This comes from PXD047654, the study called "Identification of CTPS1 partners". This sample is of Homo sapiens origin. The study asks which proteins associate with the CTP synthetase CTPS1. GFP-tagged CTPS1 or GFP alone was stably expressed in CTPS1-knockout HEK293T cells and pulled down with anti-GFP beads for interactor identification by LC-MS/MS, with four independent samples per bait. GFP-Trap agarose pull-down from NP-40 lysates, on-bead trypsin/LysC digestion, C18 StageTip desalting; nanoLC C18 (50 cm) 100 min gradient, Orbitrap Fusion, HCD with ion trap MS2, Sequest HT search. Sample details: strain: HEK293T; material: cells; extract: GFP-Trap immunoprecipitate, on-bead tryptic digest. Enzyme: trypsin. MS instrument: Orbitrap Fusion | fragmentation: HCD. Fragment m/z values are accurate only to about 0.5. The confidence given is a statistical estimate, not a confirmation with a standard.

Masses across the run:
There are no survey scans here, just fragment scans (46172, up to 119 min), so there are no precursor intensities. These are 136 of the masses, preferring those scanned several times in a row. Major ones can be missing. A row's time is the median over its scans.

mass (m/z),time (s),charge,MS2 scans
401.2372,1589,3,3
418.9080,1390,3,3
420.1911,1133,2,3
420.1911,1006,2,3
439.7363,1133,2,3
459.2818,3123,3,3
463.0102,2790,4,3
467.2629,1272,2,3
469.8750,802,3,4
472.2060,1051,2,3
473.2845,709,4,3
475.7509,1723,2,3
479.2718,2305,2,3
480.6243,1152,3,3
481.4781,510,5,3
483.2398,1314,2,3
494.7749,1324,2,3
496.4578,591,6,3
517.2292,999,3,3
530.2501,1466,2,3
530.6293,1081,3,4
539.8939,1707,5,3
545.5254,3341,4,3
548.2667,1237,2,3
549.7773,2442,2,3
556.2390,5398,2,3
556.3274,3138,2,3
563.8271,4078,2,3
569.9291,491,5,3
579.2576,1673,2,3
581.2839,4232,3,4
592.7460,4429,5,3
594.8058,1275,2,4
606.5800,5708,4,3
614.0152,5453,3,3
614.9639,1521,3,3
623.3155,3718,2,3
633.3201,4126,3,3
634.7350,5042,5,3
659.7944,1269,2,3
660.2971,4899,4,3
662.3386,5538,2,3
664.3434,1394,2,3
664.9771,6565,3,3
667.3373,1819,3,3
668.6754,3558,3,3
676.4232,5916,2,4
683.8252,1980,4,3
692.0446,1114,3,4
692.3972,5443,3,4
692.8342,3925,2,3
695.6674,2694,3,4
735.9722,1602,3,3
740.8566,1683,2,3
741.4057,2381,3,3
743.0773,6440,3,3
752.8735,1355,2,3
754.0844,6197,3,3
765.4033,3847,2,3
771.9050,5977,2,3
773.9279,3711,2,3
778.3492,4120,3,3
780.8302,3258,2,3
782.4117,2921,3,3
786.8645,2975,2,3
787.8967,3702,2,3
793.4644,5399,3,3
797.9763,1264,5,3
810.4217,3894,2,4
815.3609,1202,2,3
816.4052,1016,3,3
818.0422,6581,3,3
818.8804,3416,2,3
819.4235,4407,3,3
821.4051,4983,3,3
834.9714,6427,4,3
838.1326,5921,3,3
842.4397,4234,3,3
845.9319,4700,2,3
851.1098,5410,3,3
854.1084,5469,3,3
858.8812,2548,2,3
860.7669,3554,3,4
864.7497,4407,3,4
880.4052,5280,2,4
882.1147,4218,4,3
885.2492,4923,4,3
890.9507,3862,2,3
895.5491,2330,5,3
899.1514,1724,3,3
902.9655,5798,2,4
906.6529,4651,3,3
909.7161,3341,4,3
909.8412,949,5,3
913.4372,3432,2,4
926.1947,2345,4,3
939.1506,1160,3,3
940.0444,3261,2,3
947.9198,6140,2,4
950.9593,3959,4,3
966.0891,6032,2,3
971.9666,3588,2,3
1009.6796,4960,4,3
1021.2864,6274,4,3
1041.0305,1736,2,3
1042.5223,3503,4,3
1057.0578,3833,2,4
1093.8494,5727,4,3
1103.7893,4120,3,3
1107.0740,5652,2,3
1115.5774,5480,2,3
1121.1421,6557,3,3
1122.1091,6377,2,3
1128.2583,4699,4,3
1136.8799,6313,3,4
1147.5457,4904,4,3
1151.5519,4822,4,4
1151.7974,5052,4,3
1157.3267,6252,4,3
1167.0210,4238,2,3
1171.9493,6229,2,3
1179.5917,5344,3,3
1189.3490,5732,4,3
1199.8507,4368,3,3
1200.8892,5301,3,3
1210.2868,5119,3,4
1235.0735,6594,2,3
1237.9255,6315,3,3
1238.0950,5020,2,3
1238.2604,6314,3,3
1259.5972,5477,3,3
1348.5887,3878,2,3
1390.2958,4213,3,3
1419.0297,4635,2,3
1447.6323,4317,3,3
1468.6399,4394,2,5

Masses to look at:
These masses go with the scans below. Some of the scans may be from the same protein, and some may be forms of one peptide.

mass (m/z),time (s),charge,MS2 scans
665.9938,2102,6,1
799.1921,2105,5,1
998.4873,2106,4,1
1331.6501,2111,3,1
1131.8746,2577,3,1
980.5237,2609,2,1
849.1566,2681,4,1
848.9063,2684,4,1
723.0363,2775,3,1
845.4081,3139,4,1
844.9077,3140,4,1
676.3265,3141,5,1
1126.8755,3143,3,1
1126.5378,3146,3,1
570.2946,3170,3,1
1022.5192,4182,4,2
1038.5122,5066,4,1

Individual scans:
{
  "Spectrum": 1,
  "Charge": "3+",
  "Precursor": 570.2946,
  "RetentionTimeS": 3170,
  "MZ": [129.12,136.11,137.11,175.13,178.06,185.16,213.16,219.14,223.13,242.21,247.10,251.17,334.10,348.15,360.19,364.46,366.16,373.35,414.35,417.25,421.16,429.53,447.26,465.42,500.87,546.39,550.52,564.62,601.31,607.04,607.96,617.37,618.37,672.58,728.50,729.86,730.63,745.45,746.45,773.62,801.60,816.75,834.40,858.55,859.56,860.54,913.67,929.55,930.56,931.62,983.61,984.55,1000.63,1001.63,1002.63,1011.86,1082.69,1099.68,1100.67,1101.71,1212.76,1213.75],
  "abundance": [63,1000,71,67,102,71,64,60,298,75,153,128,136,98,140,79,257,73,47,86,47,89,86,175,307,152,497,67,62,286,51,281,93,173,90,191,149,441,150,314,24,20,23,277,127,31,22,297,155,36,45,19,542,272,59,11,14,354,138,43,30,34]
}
Proposed sequence: YSDMIVAAIQAEKNR (very high)
Peak annotations: immonium Y at 136.11; y9+ at 1000.63; y10++ at 550.52; y6+ at 745.45; y10+ at 1099.68; y14++ at 773.62; y9++ at 500.87; a2+ at 223.13; y8+ at 929.55; y11++ at 607.04; y5+ at 617.37; y7+ at 858.55; y9+ iso1 at 1001.63; b3+ at 366.16; y13++ at 729.86; y8++ at 465.42; y12++ at 672.58; y8+ iso1 at 930.56; y4+ at 546.39; y6+ iso1 at 746.45; y10+ iso1 at 1100.67; b2+ at 251.17; y7+ iso1 at 859.56; b3-H2O+ at 348.15; y5+ iso1 at 618.37; y6-NH3+ at 728.50; y3+ at 417.25; y6++ at 373.35; y1+ at 175.13; y9-NH3+ at 983.61; y11+ at 1212.76; y9-NH3+ iso1 at 984.55

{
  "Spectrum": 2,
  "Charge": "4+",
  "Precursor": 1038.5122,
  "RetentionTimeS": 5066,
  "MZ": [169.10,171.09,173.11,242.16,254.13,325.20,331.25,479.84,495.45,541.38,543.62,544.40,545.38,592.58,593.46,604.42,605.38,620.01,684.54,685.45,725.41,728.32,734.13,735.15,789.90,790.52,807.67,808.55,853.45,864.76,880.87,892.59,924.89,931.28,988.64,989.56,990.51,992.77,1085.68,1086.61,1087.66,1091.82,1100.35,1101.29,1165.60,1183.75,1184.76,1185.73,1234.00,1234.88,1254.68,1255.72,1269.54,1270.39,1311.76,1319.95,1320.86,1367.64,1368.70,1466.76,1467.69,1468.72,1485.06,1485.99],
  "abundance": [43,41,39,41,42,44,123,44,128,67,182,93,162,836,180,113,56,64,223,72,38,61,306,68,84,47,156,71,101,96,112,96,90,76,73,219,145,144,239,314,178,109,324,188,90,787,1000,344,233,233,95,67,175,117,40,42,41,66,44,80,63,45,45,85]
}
Proposed sequence: RQAFTPSSTMMEVFLQEKSPAVATSTAAPPPPSS(ph)PLPSK (moderate) / RQAFTPSSTMMEVFLQEKSPAVATSTAAPPPPS(ph)SPLPSK (very low)
Peak annotations under the best match: y11++ at 592.58; y11+ at 1183.75; b19++ at 1100.35; y10+ at 1086.61; b13++ or b19+++ at 734.13; y11-H3PO4+ at 1085.68; b22++ at 1234.00; b12++ at 684.54; y9+ at 989.56; y10+ iso1 at 1087.66; b23++ or y25++ at 1269.54; b14++ at 807.67; y9+ iso1 at 990.51; b17++ at 992.77; y9++ at 495.45; y3+ at 331.25; b5+ at 604.42; y8+ at 892.59; y12+ at 1254.68; y11-H2O+ at 1165.60; b21+++ at 789.90; b13+ at 1466.76; y10-H3PO4+ at 988.64; y5+ at 541.38; y12+ iso1 at 1255.72; b12+ at 1367.64; b11++ at 620.01; b13+ iso1 at 1467.69; b5+ iso1 at 605.38; b28++ at 1485.06; b12+ iso1 at 1368.70; b24++ at 1319.95

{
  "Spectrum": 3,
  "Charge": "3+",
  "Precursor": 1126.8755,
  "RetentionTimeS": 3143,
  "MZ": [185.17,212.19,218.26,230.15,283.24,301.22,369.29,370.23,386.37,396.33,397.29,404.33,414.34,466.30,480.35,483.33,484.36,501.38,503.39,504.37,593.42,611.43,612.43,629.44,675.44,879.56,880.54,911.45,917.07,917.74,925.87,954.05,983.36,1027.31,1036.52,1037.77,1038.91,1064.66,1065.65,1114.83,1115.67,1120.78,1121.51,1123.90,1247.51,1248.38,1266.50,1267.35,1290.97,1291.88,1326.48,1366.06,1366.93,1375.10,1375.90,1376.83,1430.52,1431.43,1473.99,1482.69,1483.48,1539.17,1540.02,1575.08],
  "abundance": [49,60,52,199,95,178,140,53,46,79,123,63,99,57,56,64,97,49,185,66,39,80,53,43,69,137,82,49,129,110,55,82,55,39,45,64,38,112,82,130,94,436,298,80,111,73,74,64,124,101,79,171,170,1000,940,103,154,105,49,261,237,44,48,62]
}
Proposed sequence: QTAISQPASGNTFSHHSMVSMLGKGFGDVGEAK via the M+2 peak (low) / QTAISQPASGN(deam)TFSHHSMVSMLGKGFGDVGEAK via the M+1 peak (low)
Peak annotations under the best match: y27++ at 1375.10; y29++ at 1482.69; b2+ at 230.15; y5+ at 503.39; b3+ at 301.22; y9+ at 879.56; y25++ at 1290.97; b4-NH3+ at 397.29; y11+ at 1064.66; y24++ at 1247.51; b4+ at 414.34; b5-NH3+ at 484.36; b3-H2O+ at 283.24; y11+ iso1 at 1065.65; y9+ iso1 at 880.54; b6-H2O+ at 611.43; b4-H2O+ at 396.33; y26++ at 1326.48; y7+ at 675.44; b5-H2O+ at 483.33; y20++ at 1037.77; y4+ at 404.33; b2-H2O+ at 212.19; y2+ at 218.26; b5+ at 501.38; b6+ at 629.44

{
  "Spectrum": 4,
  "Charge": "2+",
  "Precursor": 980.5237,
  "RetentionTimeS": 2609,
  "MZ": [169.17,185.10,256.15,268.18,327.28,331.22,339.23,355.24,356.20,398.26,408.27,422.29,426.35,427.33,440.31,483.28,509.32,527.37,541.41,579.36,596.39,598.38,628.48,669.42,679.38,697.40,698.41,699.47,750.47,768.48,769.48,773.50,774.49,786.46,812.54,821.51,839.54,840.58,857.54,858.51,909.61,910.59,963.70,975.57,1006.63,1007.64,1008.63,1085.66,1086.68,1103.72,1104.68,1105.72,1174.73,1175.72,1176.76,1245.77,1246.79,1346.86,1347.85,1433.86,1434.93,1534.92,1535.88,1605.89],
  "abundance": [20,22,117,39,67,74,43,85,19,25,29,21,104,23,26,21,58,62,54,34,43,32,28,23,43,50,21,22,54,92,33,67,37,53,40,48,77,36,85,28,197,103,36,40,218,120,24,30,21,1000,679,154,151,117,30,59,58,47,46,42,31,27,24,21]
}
Proposed sequence: SPAVATSTAAPPPPSSPLPSK (very high)
Peak annotations: y11+ at 1103.72; y11+ iso1 at 1104.68; y10+ at 1006.63; y9+ at 909.61; y12+ at 1174.73; y10+ iso1 at 1007.64; b3+ at 256.15; y12+ iso1 at 1175.72; b5+ at 426.35; y9+ iso1 at 910.59; b9-H2O+ at 768.48; b4+ at 355.24; b10+ at 857.54; b10-H2O+ at 839.54; y3+ at 331.22; a4+ at 327.28; b6+ at 527.37; b6-H2O+ at 509.32; y5+ at 541.41; b9+ at 786.46; y14+ at 1346.86; y14+ iso1 at 1347.85; b7-H2O+ at 596.39; y15+ at 1433.86; y8+ at 812.54; b10-H2O+ iso1 at 840.58; y15+ iso1 at 1434.93; y11-H2O+ at 1085.66; b5-H2O+ at 408.27; y6+ at 628.48; b10+ iso1 at 858.51; y16+ at 1534.92; a5+ at 398.26; y16+ iso1 at 1535.88; b2+ at 185.10; y17+ at 1605.89; b4+ iso1 at 356.20

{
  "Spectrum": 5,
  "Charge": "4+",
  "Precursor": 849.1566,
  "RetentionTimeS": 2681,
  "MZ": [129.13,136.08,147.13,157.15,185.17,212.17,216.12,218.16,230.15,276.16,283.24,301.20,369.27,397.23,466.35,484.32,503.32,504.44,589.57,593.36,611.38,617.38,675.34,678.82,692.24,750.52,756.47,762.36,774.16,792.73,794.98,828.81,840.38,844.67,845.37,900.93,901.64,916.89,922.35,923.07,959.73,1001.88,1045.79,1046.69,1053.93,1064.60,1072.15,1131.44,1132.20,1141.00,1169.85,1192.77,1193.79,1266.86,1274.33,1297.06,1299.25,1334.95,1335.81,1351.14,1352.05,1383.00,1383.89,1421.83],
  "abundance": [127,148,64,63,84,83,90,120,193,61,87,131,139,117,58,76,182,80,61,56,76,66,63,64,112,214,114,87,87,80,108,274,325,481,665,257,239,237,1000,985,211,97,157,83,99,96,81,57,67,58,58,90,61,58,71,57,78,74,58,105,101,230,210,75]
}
Proposed sequence: QTAISQPASGNTFSHHSM(ox)VSMLGKGFGDVGEAK via the M+1 peak (low) / QTAISQPASGNTFSHHSMVSM(ox)LGKGFGDVGEAK via the M+1 peak (low)
Peak annotations under the best match: y27+++ at 922.35; precursor-H2O++++ at 844.67; y27++ at 1383.00; b2+ at 230.15; y5+ at 503.32; y20++ at 1045.79; b3+ at 301.20; y1-H2O+ at 129.13; y2+ at 218.16; b4-NH3+ at 397.23; y19++ at 1001.88; y11+ at 1064.60; b3-H2O+ at 283.24; b2-H2O+ at 212.17; b6-H2O+ at 611.38; b5-NH3+ at 484.32; y1+ at 147.13; y7+ at 675.34; y12++ at 589.57; y22++ at 1169.85

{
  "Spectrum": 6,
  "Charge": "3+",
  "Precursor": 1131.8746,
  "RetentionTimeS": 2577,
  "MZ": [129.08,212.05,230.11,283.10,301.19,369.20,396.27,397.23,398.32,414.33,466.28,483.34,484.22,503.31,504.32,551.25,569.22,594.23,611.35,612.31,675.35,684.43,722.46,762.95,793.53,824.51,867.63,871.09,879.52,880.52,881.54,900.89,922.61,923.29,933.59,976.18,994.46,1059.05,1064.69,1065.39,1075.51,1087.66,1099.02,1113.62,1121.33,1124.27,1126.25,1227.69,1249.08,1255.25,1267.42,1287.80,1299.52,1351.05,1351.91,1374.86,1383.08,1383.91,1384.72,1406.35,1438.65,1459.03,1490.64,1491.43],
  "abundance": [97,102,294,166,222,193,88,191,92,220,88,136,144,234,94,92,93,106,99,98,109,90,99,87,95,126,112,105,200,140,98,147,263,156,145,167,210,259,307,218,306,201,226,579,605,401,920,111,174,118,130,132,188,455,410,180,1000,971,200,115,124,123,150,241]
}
Proposed sequence: QTAISQPASGNTFSHHSMVSM(ox)LGKGFGDVGEAK via the M+1 peak (low) / QTAISQPASGNTFSHHSM(ox)VSMLGKGFGDVGEAK via the M+1 peak (low)
Peak annotations under the best match: y27++ at 1383.08; y11+ at 1064.69; b2+ at 230.11; y5+ at 503.31; b3+ at 301.19; b4+ at 414.33; y9+ at 879.52; b4-NH3+ at 397.23; b3-H2O+ at 283.10; y29++ at 1490.64; b5-NH3+ at 484.22; y9+ iso1 at 880.52; b5-H2O+ at 483.34; y24++ at 1255.25; b17-H2O++ at 867.63; y7+ at 675.35; b6-H2O+ at 611.35; y1-H2O+ at 129.08; y5+ iso1 at 504.32; b4-H2O+ at 396.27

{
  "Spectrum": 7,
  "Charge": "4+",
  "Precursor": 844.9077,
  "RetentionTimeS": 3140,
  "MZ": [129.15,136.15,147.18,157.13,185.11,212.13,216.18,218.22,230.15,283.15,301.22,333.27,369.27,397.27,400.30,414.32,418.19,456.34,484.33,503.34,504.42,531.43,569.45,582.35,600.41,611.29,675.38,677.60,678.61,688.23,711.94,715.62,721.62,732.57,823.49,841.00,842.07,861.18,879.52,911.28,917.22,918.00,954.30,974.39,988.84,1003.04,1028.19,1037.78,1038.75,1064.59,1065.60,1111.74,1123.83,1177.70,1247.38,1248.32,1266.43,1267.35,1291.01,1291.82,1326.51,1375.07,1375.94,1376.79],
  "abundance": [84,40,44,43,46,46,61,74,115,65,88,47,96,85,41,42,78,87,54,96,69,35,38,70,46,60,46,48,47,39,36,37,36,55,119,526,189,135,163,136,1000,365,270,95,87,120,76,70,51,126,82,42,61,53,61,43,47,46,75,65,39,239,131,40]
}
Proposed sequence: QTAISQPASGNTFSHHSMVSMLGKGFGDVGEAK (very high)
Peak annotations: y27+++ or y18-NH3++ at 917.22; y27++ at 1375.07; y9+ at 879.52; y25+++ at 861.18; y11+ at 1064.59; b2+ at 230.15; y5+ at 503.34; b3+ at 301.22; y29+++ at 988.84; b4-NH3+ at 397.27; y1-H2O+ at 129.15; y11+ iso1 at 1065.60; y2+ at 218.22; y20++ at 1037.78; b3-H2O+ at 283.15; y24++ at 1247.38; b5-NH3+ at 484.33; y12+ at 1177.70; y7+ at 675.38; y6-H2O+ at 600.41; b2-H2O+ at 212.13; y1+ at 147.18; b4+ at 414.32

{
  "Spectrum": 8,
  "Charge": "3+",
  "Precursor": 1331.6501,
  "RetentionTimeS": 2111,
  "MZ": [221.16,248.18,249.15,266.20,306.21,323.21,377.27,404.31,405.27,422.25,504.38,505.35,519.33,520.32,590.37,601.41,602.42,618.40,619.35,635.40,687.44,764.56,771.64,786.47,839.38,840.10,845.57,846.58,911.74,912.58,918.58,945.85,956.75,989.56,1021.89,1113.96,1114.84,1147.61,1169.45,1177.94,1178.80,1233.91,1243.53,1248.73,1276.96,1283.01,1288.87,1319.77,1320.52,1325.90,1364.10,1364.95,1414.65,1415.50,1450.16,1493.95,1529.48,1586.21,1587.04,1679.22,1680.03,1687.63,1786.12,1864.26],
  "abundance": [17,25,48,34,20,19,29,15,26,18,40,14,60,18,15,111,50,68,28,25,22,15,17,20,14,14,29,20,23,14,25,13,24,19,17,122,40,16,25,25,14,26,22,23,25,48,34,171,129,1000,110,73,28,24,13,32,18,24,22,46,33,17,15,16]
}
Proposed sequence: QHGVNVSVNASATPFQQPSGYGSHGYN(deam)TGRKYPPPYK via the M+1 peak (moderate) / QHGVNVSVNASATPFQQ(deam)PSGYGSHGYNTGRKYPPPYK via the M+1 peak (very low) / QHGVNVSVNASATPFQQPSGYGSHGYNTGRKYPPPYK via the M+2 peak (very low) / QHGVNVSVNASATPFQ(deam)QPSGYGSHGYNTGRKYPPPYK via the M+1 peak (very low)
Peak annotations under the best match: y20++ or b22++ at 1113.96; y5+ at 601.41; y24++ at 1364.10; b6-NH3+ at 618.40; b5-NH3+ at 519.33; y5+ iso1 at 602.42; b2-NH3+ at 249.15; y4+ at 504.38; y36+++ at 1288.87; b2+ at 266.20; y27++ at 1493.95; y25++ at 1414.65; b6-NH3+ iso1 at 619.35; b4-NH3+ at 405.27; b6+ at 635.40; b2-H2O+ at 248.18; b9-NH3+ at 918.58; y29++ at 1586.21; b13-NH3+ at 1248.73; b3-NH3+ at 306.21; b3+ at 323.21; b4+ at 422.25; b5-NH3+ iso1 at 520.32; y4+ iso1 at 505.35

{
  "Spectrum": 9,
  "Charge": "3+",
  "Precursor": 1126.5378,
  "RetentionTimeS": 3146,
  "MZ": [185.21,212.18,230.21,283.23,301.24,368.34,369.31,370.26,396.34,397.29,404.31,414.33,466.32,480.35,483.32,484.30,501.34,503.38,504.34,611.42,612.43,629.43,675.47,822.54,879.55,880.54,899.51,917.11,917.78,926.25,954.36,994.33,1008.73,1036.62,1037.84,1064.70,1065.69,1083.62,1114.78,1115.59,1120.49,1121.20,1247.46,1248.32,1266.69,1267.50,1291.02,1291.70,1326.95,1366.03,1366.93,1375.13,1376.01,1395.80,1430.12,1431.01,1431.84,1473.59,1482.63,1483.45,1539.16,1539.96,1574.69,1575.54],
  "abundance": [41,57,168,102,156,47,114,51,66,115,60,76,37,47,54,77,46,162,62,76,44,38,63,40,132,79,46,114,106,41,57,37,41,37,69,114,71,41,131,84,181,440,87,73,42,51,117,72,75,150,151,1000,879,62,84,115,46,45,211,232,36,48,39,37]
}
Proposed sequence: QTAISQPASGN(deam)TFSHHSMVSMLGKGFGDVGEAK (low)
Peak annotations: y27++ at 1375.13; y29++ at 1482.63; b2+ at 230.21; y5+ at 503.38; b3+ at 301.24; y9+ at 879.55; y25++ at 1291.02; b4-NH3+ at 397.29; y11+ at 1064.70; b3-H2O+ at 283.23; y24++ at 1247.46; y9+ iso1 at 880.54; b5-NH3+ at 484.30; b6-H2O+ at 611.42; b4+ at 414.33; y26++ at 1326.95; y11+ iso1 at 1065.69; y20++ at 1037.84; b4-H2O+ at 396.34; y7+ at 675.47; y14+ at 1395.80; y4+ at 404.31; b2-H2O+ at 212.18; b5-H2O+ at 483.32; b5+ at 501.34; y8+ at 822.54; b6+ at 629.43; y19++ at 994.33

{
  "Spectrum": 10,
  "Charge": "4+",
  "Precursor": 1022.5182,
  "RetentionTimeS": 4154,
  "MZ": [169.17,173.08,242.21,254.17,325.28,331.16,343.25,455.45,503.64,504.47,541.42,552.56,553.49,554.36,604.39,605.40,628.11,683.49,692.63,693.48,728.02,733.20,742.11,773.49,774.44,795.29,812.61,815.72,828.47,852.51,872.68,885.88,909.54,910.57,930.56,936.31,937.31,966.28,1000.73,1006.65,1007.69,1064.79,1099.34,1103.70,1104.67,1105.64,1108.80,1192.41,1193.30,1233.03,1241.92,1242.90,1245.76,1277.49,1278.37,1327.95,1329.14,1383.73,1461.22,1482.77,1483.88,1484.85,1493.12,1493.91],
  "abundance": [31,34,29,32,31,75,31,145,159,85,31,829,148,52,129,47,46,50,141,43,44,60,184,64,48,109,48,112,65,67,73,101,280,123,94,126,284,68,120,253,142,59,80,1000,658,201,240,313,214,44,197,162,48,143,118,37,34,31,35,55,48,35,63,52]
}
Relative to scan 4, the neutral mass is about 2127.01 Da heavier. Shared peaks include that scan's y3+, y5+, y8+, y9+, y10+ and y11+.
Proposed sequence: RQAFTPSSTMM(ox)EVFLQEKSPAVATSTAAPPPPSSPLPSK (moderate) / RQAFTPSSTM(ox)MEVFLQEKSPAVATSTAAPPPPSSPLPSK (very low)
Peak annotations under the best match: y11+ at 1103.70; y11++ at 552.56; y11+ iso1 at 1104.67; b21++ at 1192.41; y20++ at 937.31; y9+ at 909.54; y10+ at 1006.65; b22++ at 1241.92; b13++ at 742.11; y9++ at 455.45; b23++ at 1277.49; y10+ iso1 at 1007.69; b12++ at 692.63; b5+ at 604.39; b16++ at 936.31; y9+ iso1 at 910.57; b17++ at 1000.73; b14++ at 815.72; b21+++ at 795.29; b24+++ at 885.88; y3+ at 331.16; b18++ at 1064.79; b13+ at 1482.77; y13+ at 1245.76; y8+ at 812.61; b5+ iso1 at 605.40; b11++ at 628.11; b24++ at 1327.95; y5+ at 541.42; b12+ at 1383.73

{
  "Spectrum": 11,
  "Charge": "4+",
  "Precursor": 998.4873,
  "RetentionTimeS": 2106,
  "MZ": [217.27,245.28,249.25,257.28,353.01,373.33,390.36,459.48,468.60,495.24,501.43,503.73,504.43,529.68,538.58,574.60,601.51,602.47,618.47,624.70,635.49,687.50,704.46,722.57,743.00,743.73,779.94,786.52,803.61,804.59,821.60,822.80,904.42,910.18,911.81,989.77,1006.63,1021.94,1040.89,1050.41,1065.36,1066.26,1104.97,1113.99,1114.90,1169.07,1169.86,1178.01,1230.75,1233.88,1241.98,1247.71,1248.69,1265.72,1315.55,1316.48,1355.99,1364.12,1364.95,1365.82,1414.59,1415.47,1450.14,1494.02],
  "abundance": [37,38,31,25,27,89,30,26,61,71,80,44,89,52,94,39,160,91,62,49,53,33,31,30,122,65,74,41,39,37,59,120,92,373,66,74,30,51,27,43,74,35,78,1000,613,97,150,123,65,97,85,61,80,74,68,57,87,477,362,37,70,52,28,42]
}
Proposed sequence: QHGVNVSVNASATPFQQPSGYGSHGYNTGRKYPPPYK (very high)
Peak annotations: y20++ or b22++ at 1113.99; y24++ at 1364.12; y5+ at 601.51; y21++ at 1178.01; b11-H2O++ at 538.58; y4+ at 504.43; y22++ at 1241.98; b13-NH3+ at 1248.69; b13+ at 1265.72; y19++ at 1065.36; y25++ at 1414.59; y23++ at 1315.55; y16++ at 911.81; b6-NH3+ at 618.47; b13-H2O+ at 1247.71; b8+ at 821.60; b6+ at 635.49; y18++ at 1021.94; b8-H2O+ at 803.61; b7-H2O+ at 704.46; b2-NH3+ at 249.25; b10+ at 1006.63; b7+ at 722.57; y3-NH3+ at 390.36; y26++ at 1450.14

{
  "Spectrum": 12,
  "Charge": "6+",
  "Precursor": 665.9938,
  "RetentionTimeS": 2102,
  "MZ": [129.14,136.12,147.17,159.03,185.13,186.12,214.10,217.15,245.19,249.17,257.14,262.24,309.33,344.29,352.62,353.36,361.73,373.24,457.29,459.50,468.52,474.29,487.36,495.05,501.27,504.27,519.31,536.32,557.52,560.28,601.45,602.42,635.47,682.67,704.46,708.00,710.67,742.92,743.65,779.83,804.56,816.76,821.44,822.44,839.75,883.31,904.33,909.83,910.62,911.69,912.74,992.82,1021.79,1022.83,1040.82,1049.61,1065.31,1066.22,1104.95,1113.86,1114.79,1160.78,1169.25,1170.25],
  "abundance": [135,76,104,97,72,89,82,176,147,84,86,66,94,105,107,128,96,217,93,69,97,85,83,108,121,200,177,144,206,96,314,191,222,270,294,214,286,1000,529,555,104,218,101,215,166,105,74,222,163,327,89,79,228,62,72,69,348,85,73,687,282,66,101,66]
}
Same neutral mass as scan 11, at another charge and at about the same time. Shared peaks include that scan's b6+, b8+, y4+, y5+, y16++, y18++ and y19++.
Proposed sequence: QHGVNVSVNASATPFQQPSGYGSHGYNTGRKYPPPYK (high)
Peak annotations: y20++ at 1113.86; y19++ at 1065.31; y16++ at 911.69; y5+ at 601.45; b7-H2O+ at 704.46; y19+++ at 710.67; y18++ at 1021.79; b6+ at 635.47; y24+++ at 909.83; y4+ at 504.27; b5-NH3+ at 519.31; y14++ at 839.75; b5+ at 536.32; y1-H2O+ at 129.14; y15++ or b17++ at 883.31; y1+ at 147.17; b8-NH3+ at 804.56; b8+ at 821.44; b9++ at 468.52; b7++ at 361.73; b2-NH3+ at 249.17; y4-NH3+ at 487.36; immonium Y at 136.12

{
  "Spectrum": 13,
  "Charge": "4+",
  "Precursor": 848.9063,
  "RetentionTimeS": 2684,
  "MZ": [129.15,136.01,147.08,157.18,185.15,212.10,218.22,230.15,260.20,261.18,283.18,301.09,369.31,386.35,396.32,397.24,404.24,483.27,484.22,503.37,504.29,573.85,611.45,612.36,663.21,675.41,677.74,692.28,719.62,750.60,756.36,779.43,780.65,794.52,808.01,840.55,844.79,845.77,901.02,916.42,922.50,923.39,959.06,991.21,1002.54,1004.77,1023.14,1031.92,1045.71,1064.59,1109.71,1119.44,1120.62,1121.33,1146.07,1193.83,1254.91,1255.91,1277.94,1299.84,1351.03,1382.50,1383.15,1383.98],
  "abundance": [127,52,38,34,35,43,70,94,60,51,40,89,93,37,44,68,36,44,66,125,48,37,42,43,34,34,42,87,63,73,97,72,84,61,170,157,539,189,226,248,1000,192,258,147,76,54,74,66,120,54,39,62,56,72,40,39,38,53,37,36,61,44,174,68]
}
Relative to scan 7, the neutral mass is about 15.99 Da heavier. The peaks in common include that scan's b2+, b3+, y1+, y2+, y5+, y7+ and y11+. Moved by the same mass, divided by the ion's charge: that scan's y20++ to 1045.71.
Proposed sequence: QTAISQPASGNTFSHHSMVSM(ox)LGKGFGDVGEAK (moderate) / QTAISQPASGNTFSHHSM(ox)VSMLGKGFGDVGEAK (very low)
Peak annotations under the best match: y27+++ at 922.50; precursor-H2O++++ at 844.79; b19++ or b29-H2O+++ at 991.21; y1-H2O+ at 129.15; y5+ at 503.37; y20++ at 1045.71; y15++ at 756.36; b2+ at 230.15; b3+ at 301.09; b8-H2O+ at 779.43; y2+ at 218.22; b4-NH3+ at 397.24; b5-NH3+ at 484.22; y11+ at 1064.59; b4-H2O+ at 396.32; b5-H2O+ at 483.27; b6-NH3+ at 612.36; b2-H2O+ at 212.10; b3-H2O+ at 283.18; b23++ at 1193.83; y1+ at 147.08; y4+ at 404.24; y7+ at 675.41

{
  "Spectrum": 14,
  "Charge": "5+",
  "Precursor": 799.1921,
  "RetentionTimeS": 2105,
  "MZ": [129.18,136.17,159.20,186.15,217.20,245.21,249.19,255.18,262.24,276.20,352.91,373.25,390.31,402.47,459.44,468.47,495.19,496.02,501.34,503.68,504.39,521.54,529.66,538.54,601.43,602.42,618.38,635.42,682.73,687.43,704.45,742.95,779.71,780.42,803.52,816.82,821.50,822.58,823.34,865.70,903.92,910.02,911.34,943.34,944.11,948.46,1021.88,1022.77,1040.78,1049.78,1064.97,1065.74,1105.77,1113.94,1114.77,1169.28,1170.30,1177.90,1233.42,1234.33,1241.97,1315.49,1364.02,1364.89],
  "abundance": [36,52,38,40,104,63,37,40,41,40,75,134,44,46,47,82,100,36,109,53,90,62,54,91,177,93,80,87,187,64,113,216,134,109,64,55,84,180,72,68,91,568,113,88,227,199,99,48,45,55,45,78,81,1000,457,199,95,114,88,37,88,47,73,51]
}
Proposed sequence: QHGVNVSVNASATPFQQPSGYGSHGYNTGRKYPPPYK via the M+1 peak (high)
Peak annotations: b22++ or y20++ at 1113.94; y5+ at 601.43; y21++ at 1177.90; y16++ at 911.34; b7-H2O+ or y19-H2O+++ at 704.45; y18++ at 1021.88; y5+ iso1 at 602.42; y4+ at 504.39; y22++ at 1241.97; y25+++ at 943.34; b6+ at 635.42; b8+ at 821.50; b9++ at 468.47; y9+ or b22-NH3++ at 1105.77; b6-NH3+ at 618.38; b8-H2O+ at 803.52; b10++ at 503.68; immonium Y at 136.17; y19++ at 1064.97; y3-NH3+ at 390.31; b2-NH3+ at 249.19; y1-H2O+ at 129.18

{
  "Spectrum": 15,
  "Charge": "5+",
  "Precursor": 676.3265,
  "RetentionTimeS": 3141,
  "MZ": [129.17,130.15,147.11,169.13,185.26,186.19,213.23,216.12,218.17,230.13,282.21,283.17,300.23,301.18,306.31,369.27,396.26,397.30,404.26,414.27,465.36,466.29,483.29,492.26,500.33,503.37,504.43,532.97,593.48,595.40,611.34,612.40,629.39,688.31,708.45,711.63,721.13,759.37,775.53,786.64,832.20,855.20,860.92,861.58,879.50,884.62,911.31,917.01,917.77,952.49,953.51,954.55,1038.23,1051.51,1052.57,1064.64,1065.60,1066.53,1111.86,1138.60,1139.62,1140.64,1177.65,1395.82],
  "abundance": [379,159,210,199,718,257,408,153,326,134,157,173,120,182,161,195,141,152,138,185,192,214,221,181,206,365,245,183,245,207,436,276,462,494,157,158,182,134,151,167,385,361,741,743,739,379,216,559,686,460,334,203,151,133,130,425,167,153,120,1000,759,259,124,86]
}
Proposed sequence: QTAISQPASGNTFSHHSMVSMLGKGFGDVGEAK via the M+1 peak (high)
Peak annotations: b12-H2O+ at 1138.60; b12-H2O+ iso1 at 1139.62; y25+++ at 860.92; y9+ at 879.50; b6+ at 629.39; b6-H2O+ at 611.34; y11+ at 1064.64; y1-H2O+ at 129.17; b9+ or y26+++ at 884.62; y5+ at 503.37; y2+ at 218.17; b5-H2O+ at 483.29; y1+ at 147.11; b4+ at 414.27; y11++ at 532.97; b3+ at 301.18; b3-H2O+ at 283.17; y11+ iso1 at 1065.60; b7-H2O+ at 708.45; b4-NH3+ at 397.30; b4-H2O+ at 396.26; y4+ at 404.26; b2+ at 230.13; y12+ at 1177.65; y14+ at 1395.82

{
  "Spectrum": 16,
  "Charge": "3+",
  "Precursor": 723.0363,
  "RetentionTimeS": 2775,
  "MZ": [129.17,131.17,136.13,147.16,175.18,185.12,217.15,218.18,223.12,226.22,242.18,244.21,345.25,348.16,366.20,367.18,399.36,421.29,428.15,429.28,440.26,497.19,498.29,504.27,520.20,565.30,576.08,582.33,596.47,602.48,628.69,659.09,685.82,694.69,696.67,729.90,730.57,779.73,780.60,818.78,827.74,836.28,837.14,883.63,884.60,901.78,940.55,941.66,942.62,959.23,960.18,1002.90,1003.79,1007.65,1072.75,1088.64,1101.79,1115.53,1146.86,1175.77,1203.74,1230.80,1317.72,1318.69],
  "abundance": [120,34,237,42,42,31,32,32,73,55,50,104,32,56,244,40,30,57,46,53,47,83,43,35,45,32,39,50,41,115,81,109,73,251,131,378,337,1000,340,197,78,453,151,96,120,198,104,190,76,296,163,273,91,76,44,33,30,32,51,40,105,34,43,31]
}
Compared with scan 1, this peptide measures about 458.23 Da heavier. Shared peaks include scan 1's b3+. Shifted by that mass, divided by the ion's charge: that scan's y6+ to 1203.74 (y11+ here), y6++ to 602.48 (y11++ here), y8++ to 694.69 (y13++ here), y9++ to 729.90 (y14++ here), y10++ to 779.73 (y15++ here).
Proposed sequence: YSDMIVAAIQAEKNRAGSSR (very high)
Peak annotations: y15++ at 779.73; y16++ at 836.28; y14++ at 729.90; y18++ at 959.23; y19++ at 1002.90; y13++ at 694.69; b3+ at 366.20; immonium Y at 136.13; y17++ at 901.78; y11++ at 602.48; y12++ at 659.09; y11+ at 1203.74; y2-H2O+ at 244.21; b4+ at 497.19; a2+ at 223.12; b3-H2O+ at 348.16; y15+++ at 520.20; b3+ iso1 at 367.18

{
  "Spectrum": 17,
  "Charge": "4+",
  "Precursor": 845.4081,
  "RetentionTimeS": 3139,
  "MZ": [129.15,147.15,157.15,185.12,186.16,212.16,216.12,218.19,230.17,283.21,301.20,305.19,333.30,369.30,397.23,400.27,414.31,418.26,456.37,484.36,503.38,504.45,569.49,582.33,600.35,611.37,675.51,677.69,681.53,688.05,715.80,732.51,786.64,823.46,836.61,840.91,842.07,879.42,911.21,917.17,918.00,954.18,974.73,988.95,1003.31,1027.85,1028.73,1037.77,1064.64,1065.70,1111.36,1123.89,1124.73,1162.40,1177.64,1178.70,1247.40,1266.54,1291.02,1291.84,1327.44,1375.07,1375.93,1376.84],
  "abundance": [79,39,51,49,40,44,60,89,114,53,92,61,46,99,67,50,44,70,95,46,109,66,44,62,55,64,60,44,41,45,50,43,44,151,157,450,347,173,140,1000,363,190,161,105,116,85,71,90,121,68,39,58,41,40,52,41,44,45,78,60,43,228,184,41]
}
Proposed sequence: QTAISQPASGNTFSHHSMVSMLGKGFGDVGEAK via the M+2 peak (high)
Peak annotations: y27++ at 1375.07; y9+ at 879.42; y27-H2O+++ or y27-NH3+++ at 911.21; y11+ at 1064.64; b2+ at 230.17; y5+ at 503.38; y29+++ at 988.95; b3+ at 301.20; y20++ at 1037.77; y2+ at 218.19; y1-H2O+ at 129.15; y11+ iso1 at 1065.70; b4-NH3+ at 397.23; b6-H2O+ at 611.37; y7+ at 675.51; y6-H2O+ at 600.35; b3-H2O+ at 283.21; y12+ at 1177.64; b5-NH3+ at 484.36; b4+ at 414.31; y24++ at 1247.40; b2-H2O+ at 212.16; y12+ iso1 at 1178.70; y1+ at 147.15; y21++ at 1111.36

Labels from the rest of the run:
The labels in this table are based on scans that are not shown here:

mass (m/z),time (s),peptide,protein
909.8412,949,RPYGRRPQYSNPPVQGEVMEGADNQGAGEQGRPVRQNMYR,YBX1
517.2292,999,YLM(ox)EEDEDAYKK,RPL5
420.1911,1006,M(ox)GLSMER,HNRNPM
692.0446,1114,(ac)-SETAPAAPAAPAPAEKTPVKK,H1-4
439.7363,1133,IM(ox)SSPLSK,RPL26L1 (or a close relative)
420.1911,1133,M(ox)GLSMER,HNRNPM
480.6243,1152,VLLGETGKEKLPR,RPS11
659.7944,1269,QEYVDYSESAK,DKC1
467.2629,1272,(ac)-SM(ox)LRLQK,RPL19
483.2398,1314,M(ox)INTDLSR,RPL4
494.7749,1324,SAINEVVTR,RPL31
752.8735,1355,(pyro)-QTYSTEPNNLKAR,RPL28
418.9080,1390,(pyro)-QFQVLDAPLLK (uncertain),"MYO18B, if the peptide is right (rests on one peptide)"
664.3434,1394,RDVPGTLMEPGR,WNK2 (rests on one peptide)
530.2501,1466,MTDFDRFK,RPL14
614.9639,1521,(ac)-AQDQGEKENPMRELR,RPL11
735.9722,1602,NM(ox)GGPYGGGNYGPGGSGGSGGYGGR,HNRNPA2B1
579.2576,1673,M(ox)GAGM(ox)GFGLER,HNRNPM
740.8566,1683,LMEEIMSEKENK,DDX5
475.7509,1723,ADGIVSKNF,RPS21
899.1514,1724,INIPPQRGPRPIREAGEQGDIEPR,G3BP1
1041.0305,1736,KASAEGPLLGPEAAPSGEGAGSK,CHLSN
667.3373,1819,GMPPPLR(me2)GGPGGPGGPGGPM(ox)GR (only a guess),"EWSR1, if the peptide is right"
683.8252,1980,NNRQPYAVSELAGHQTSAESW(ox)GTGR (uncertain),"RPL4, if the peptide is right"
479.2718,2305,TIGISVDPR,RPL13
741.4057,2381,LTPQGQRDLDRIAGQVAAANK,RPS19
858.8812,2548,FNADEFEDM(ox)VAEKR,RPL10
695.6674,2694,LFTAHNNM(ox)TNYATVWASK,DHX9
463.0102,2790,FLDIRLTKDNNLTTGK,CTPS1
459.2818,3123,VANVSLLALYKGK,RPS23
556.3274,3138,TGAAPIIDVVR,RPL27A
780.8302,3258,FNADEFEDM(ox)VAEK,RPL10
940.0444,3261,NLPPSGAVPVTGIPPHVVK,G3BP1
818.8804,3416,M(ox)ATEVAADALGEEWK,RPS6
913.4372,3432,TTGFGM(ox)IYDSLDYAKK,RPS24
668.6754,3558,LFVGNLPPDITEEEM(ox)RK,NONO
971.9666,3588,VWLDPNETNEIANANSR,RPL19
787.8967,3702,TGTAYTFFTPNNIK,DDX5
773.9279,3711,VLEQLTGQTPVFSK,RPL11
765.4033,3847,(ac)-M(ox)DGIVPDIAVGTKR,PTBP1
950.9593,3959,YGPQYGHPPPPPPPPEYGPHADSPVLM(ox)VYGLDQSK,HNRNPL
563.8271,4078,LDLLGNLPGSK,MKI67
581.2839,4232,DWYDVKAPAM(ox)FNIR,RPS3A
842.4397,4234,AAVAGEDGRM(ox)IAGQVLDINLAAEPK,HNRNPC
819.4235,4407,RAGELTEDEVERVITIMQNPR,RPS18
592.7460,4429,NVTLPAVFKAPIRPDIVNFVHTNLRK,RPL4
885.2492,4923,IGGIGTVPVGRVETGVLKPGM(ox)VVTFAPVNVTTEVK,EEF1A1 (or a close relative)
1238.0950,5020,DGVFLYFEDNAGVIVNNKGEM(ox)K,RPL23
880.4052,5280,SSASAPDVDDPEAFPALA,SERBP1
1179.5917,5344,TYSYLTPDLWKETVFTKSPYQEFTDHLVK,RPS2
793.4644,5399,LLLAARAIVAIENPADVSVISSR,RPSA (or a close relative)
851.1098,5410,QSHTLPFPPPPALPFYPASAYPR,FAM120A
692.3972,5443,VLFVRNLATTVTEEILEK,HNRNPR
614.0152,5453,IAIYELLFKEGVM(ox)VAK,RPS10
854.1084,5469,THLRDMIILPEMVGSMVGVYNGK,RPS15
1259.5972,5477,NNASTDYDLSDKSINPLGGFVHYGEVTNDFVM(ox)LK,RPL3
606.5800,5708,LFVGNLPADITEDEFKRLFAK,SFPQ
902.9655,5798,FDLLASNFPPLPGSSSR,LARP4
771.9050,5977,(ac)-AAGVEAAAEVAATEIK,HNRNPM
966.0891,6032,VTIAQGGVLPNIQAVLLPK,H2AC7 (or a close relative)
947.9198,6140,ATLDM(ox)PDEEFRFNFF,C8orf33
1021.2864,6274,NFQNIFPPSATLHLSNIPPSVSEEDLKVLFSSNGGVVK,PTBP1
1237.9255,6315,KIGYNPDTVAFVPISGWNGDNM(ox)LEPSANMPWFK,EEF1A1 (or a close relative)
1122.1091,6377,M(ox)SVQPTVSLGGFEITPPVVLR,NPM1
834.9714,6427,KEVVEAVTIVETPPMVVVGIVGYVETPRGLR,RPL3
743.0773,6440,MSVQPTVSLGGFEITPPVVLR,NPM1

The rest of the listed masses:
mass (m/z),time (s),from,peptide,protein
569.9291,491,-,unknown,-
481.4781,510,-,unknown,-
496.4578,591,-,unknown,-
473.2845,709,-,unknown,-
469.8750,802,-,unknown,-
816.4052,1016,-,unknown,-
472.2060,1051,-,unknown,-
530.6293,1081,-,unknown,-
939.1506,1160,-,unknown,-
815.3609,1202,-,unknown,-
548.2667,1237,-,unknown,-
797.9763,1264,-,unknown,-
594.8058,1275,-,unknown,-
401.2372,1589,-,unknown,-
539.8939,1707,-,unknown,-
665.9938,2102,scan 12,QHGVNVSVNASATPFQQPSGYGSHGYNTGRKYPPPYK,a variant or close relative of UBAP2L
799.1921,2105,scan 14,QHGVNVSVNASATPFQQPSGYGSHGYNTGRKYPPPYK via the M+1 peak,a variant or close relative of UBAP2L
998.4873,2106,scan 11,QHGVNVSVNASATPFQQPSGYGSHGYNTGRKYPPPYK,a variant or close relative of UBAP2L
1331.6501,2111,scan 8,QHGVNVSVNASATPFQQPSGYGSHGYN(deam)TGRKYPPPYK via the M+1 peak (uncertain),a variant or close relative of UBAP2L
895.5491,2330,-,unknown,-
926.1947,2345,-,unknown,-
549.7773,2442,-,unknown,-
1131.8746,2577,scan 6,QTAISQPASGNTFSHHSMVSM(ox)LGKGFGDVGEAK via the M+1 peak (site uncertain),UBAP2L
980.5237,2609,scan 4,SPAVATSTAAPPPPSSPLPSK,UBAP2L
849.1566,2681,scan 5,QTAISQPASGNTFSHHSM(ox)VSMLGKGFGDVGEAK via the M+1 peak (site uncertain),UBAP2L
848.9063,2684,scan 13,QTAISQPASGNTFSHHSMVSM(ox)LGKGFGDVGEAK (site uncertain),UBAP2L
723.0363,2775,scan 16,YSDMIVAAIQAEKNRAGSSR,H1-0
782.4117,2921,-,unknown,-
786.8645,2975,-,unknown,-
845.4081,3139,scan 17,QTAISQPASGNTFSHHSMVSMLGKGFGDVGEAK via the M+2 peak,UBAP2L
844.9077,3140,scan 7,QTAISQPASGNTFSHHSMVSMLGKGFGDVGEAK,UBAP2L
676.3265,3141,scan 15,QTAISQPASGNTFSHHSMVSMLGKGFGDVGEAK via the M+1 peak,UBAP2L
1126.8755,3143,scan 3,QTAISQPASGNTFSHHSMVSMLGKGFGDVGEAK via the M+2 peak (uncertain),UBAP2L
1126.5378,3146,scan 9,QTAISQPASGN(deam)TFSHHSMVSMLGKGFGDVGEAK (only a guess),"UBAP2L, if the peptide is right"
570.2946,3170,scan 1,YSDMIVAAIQAEKNR,H1-0
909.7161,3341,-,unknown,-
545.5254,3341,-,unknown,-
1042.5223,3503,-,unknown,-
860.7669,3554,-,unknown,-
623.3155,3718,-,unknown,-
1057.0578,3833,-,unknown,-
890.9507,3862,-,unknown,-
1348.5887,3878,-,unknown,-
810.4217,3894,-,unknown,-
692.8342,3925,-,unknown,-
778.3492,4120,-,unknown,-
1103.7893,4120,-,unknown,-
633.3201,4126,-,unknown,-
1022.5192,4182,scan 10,RQAFTPSSTMM(ox)EVFLQEKSPAVATSTAAPPPPSSPLPSK (site uncertain),UBAP2L
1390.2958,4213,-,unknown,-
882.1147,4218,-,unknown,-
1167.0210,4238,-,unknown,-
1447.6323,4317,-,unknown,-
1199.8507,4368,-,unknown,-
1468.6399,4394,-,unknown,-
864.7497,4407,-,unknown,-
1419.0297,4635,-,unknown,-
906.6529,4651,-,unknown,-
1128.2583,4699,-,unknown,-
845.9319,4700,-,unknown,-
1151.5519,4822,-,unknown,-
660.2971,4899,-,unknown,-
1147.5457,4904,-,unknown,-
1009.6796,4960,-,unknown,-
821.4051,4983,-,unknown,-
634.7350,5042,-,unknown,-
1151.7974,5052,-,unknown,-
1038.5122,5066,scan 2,RQAFTPSSTMMEVFLQEKSPAVATSTAAPPPPSS(ph)PLPSK (site uncertain),UBAP2L
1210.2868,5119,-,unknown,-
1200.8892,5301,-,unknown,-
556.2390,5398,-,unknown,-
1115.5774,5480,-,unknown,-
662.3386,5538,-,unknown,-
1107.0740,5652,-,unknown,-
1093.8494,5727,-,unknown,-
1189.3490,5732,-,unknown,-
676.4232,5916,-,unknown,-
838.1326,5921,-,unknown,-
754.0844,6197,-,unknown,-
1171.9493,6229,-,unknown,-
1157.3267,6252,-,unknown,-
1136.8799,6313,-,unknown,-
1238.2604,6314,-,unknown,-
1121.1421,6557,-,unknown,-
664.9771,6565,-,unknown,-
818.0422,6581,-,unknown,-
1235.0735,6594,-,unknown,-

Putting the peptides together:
- Scans 1 and 16: 2 peptides of Histone H1.0 (H1-0, P07305). These scans cover residues 28-47 of its 194 residues.
- Scans 2, 3, 4, 5, 6, 7, 8, 10, 11, 12, 13, 14, 15 and 17: 4 peptides of Ubiquitin-associated protein 2-like (UBAP2L, Q14157) or of its close relatives. Scan 9 may belong here too.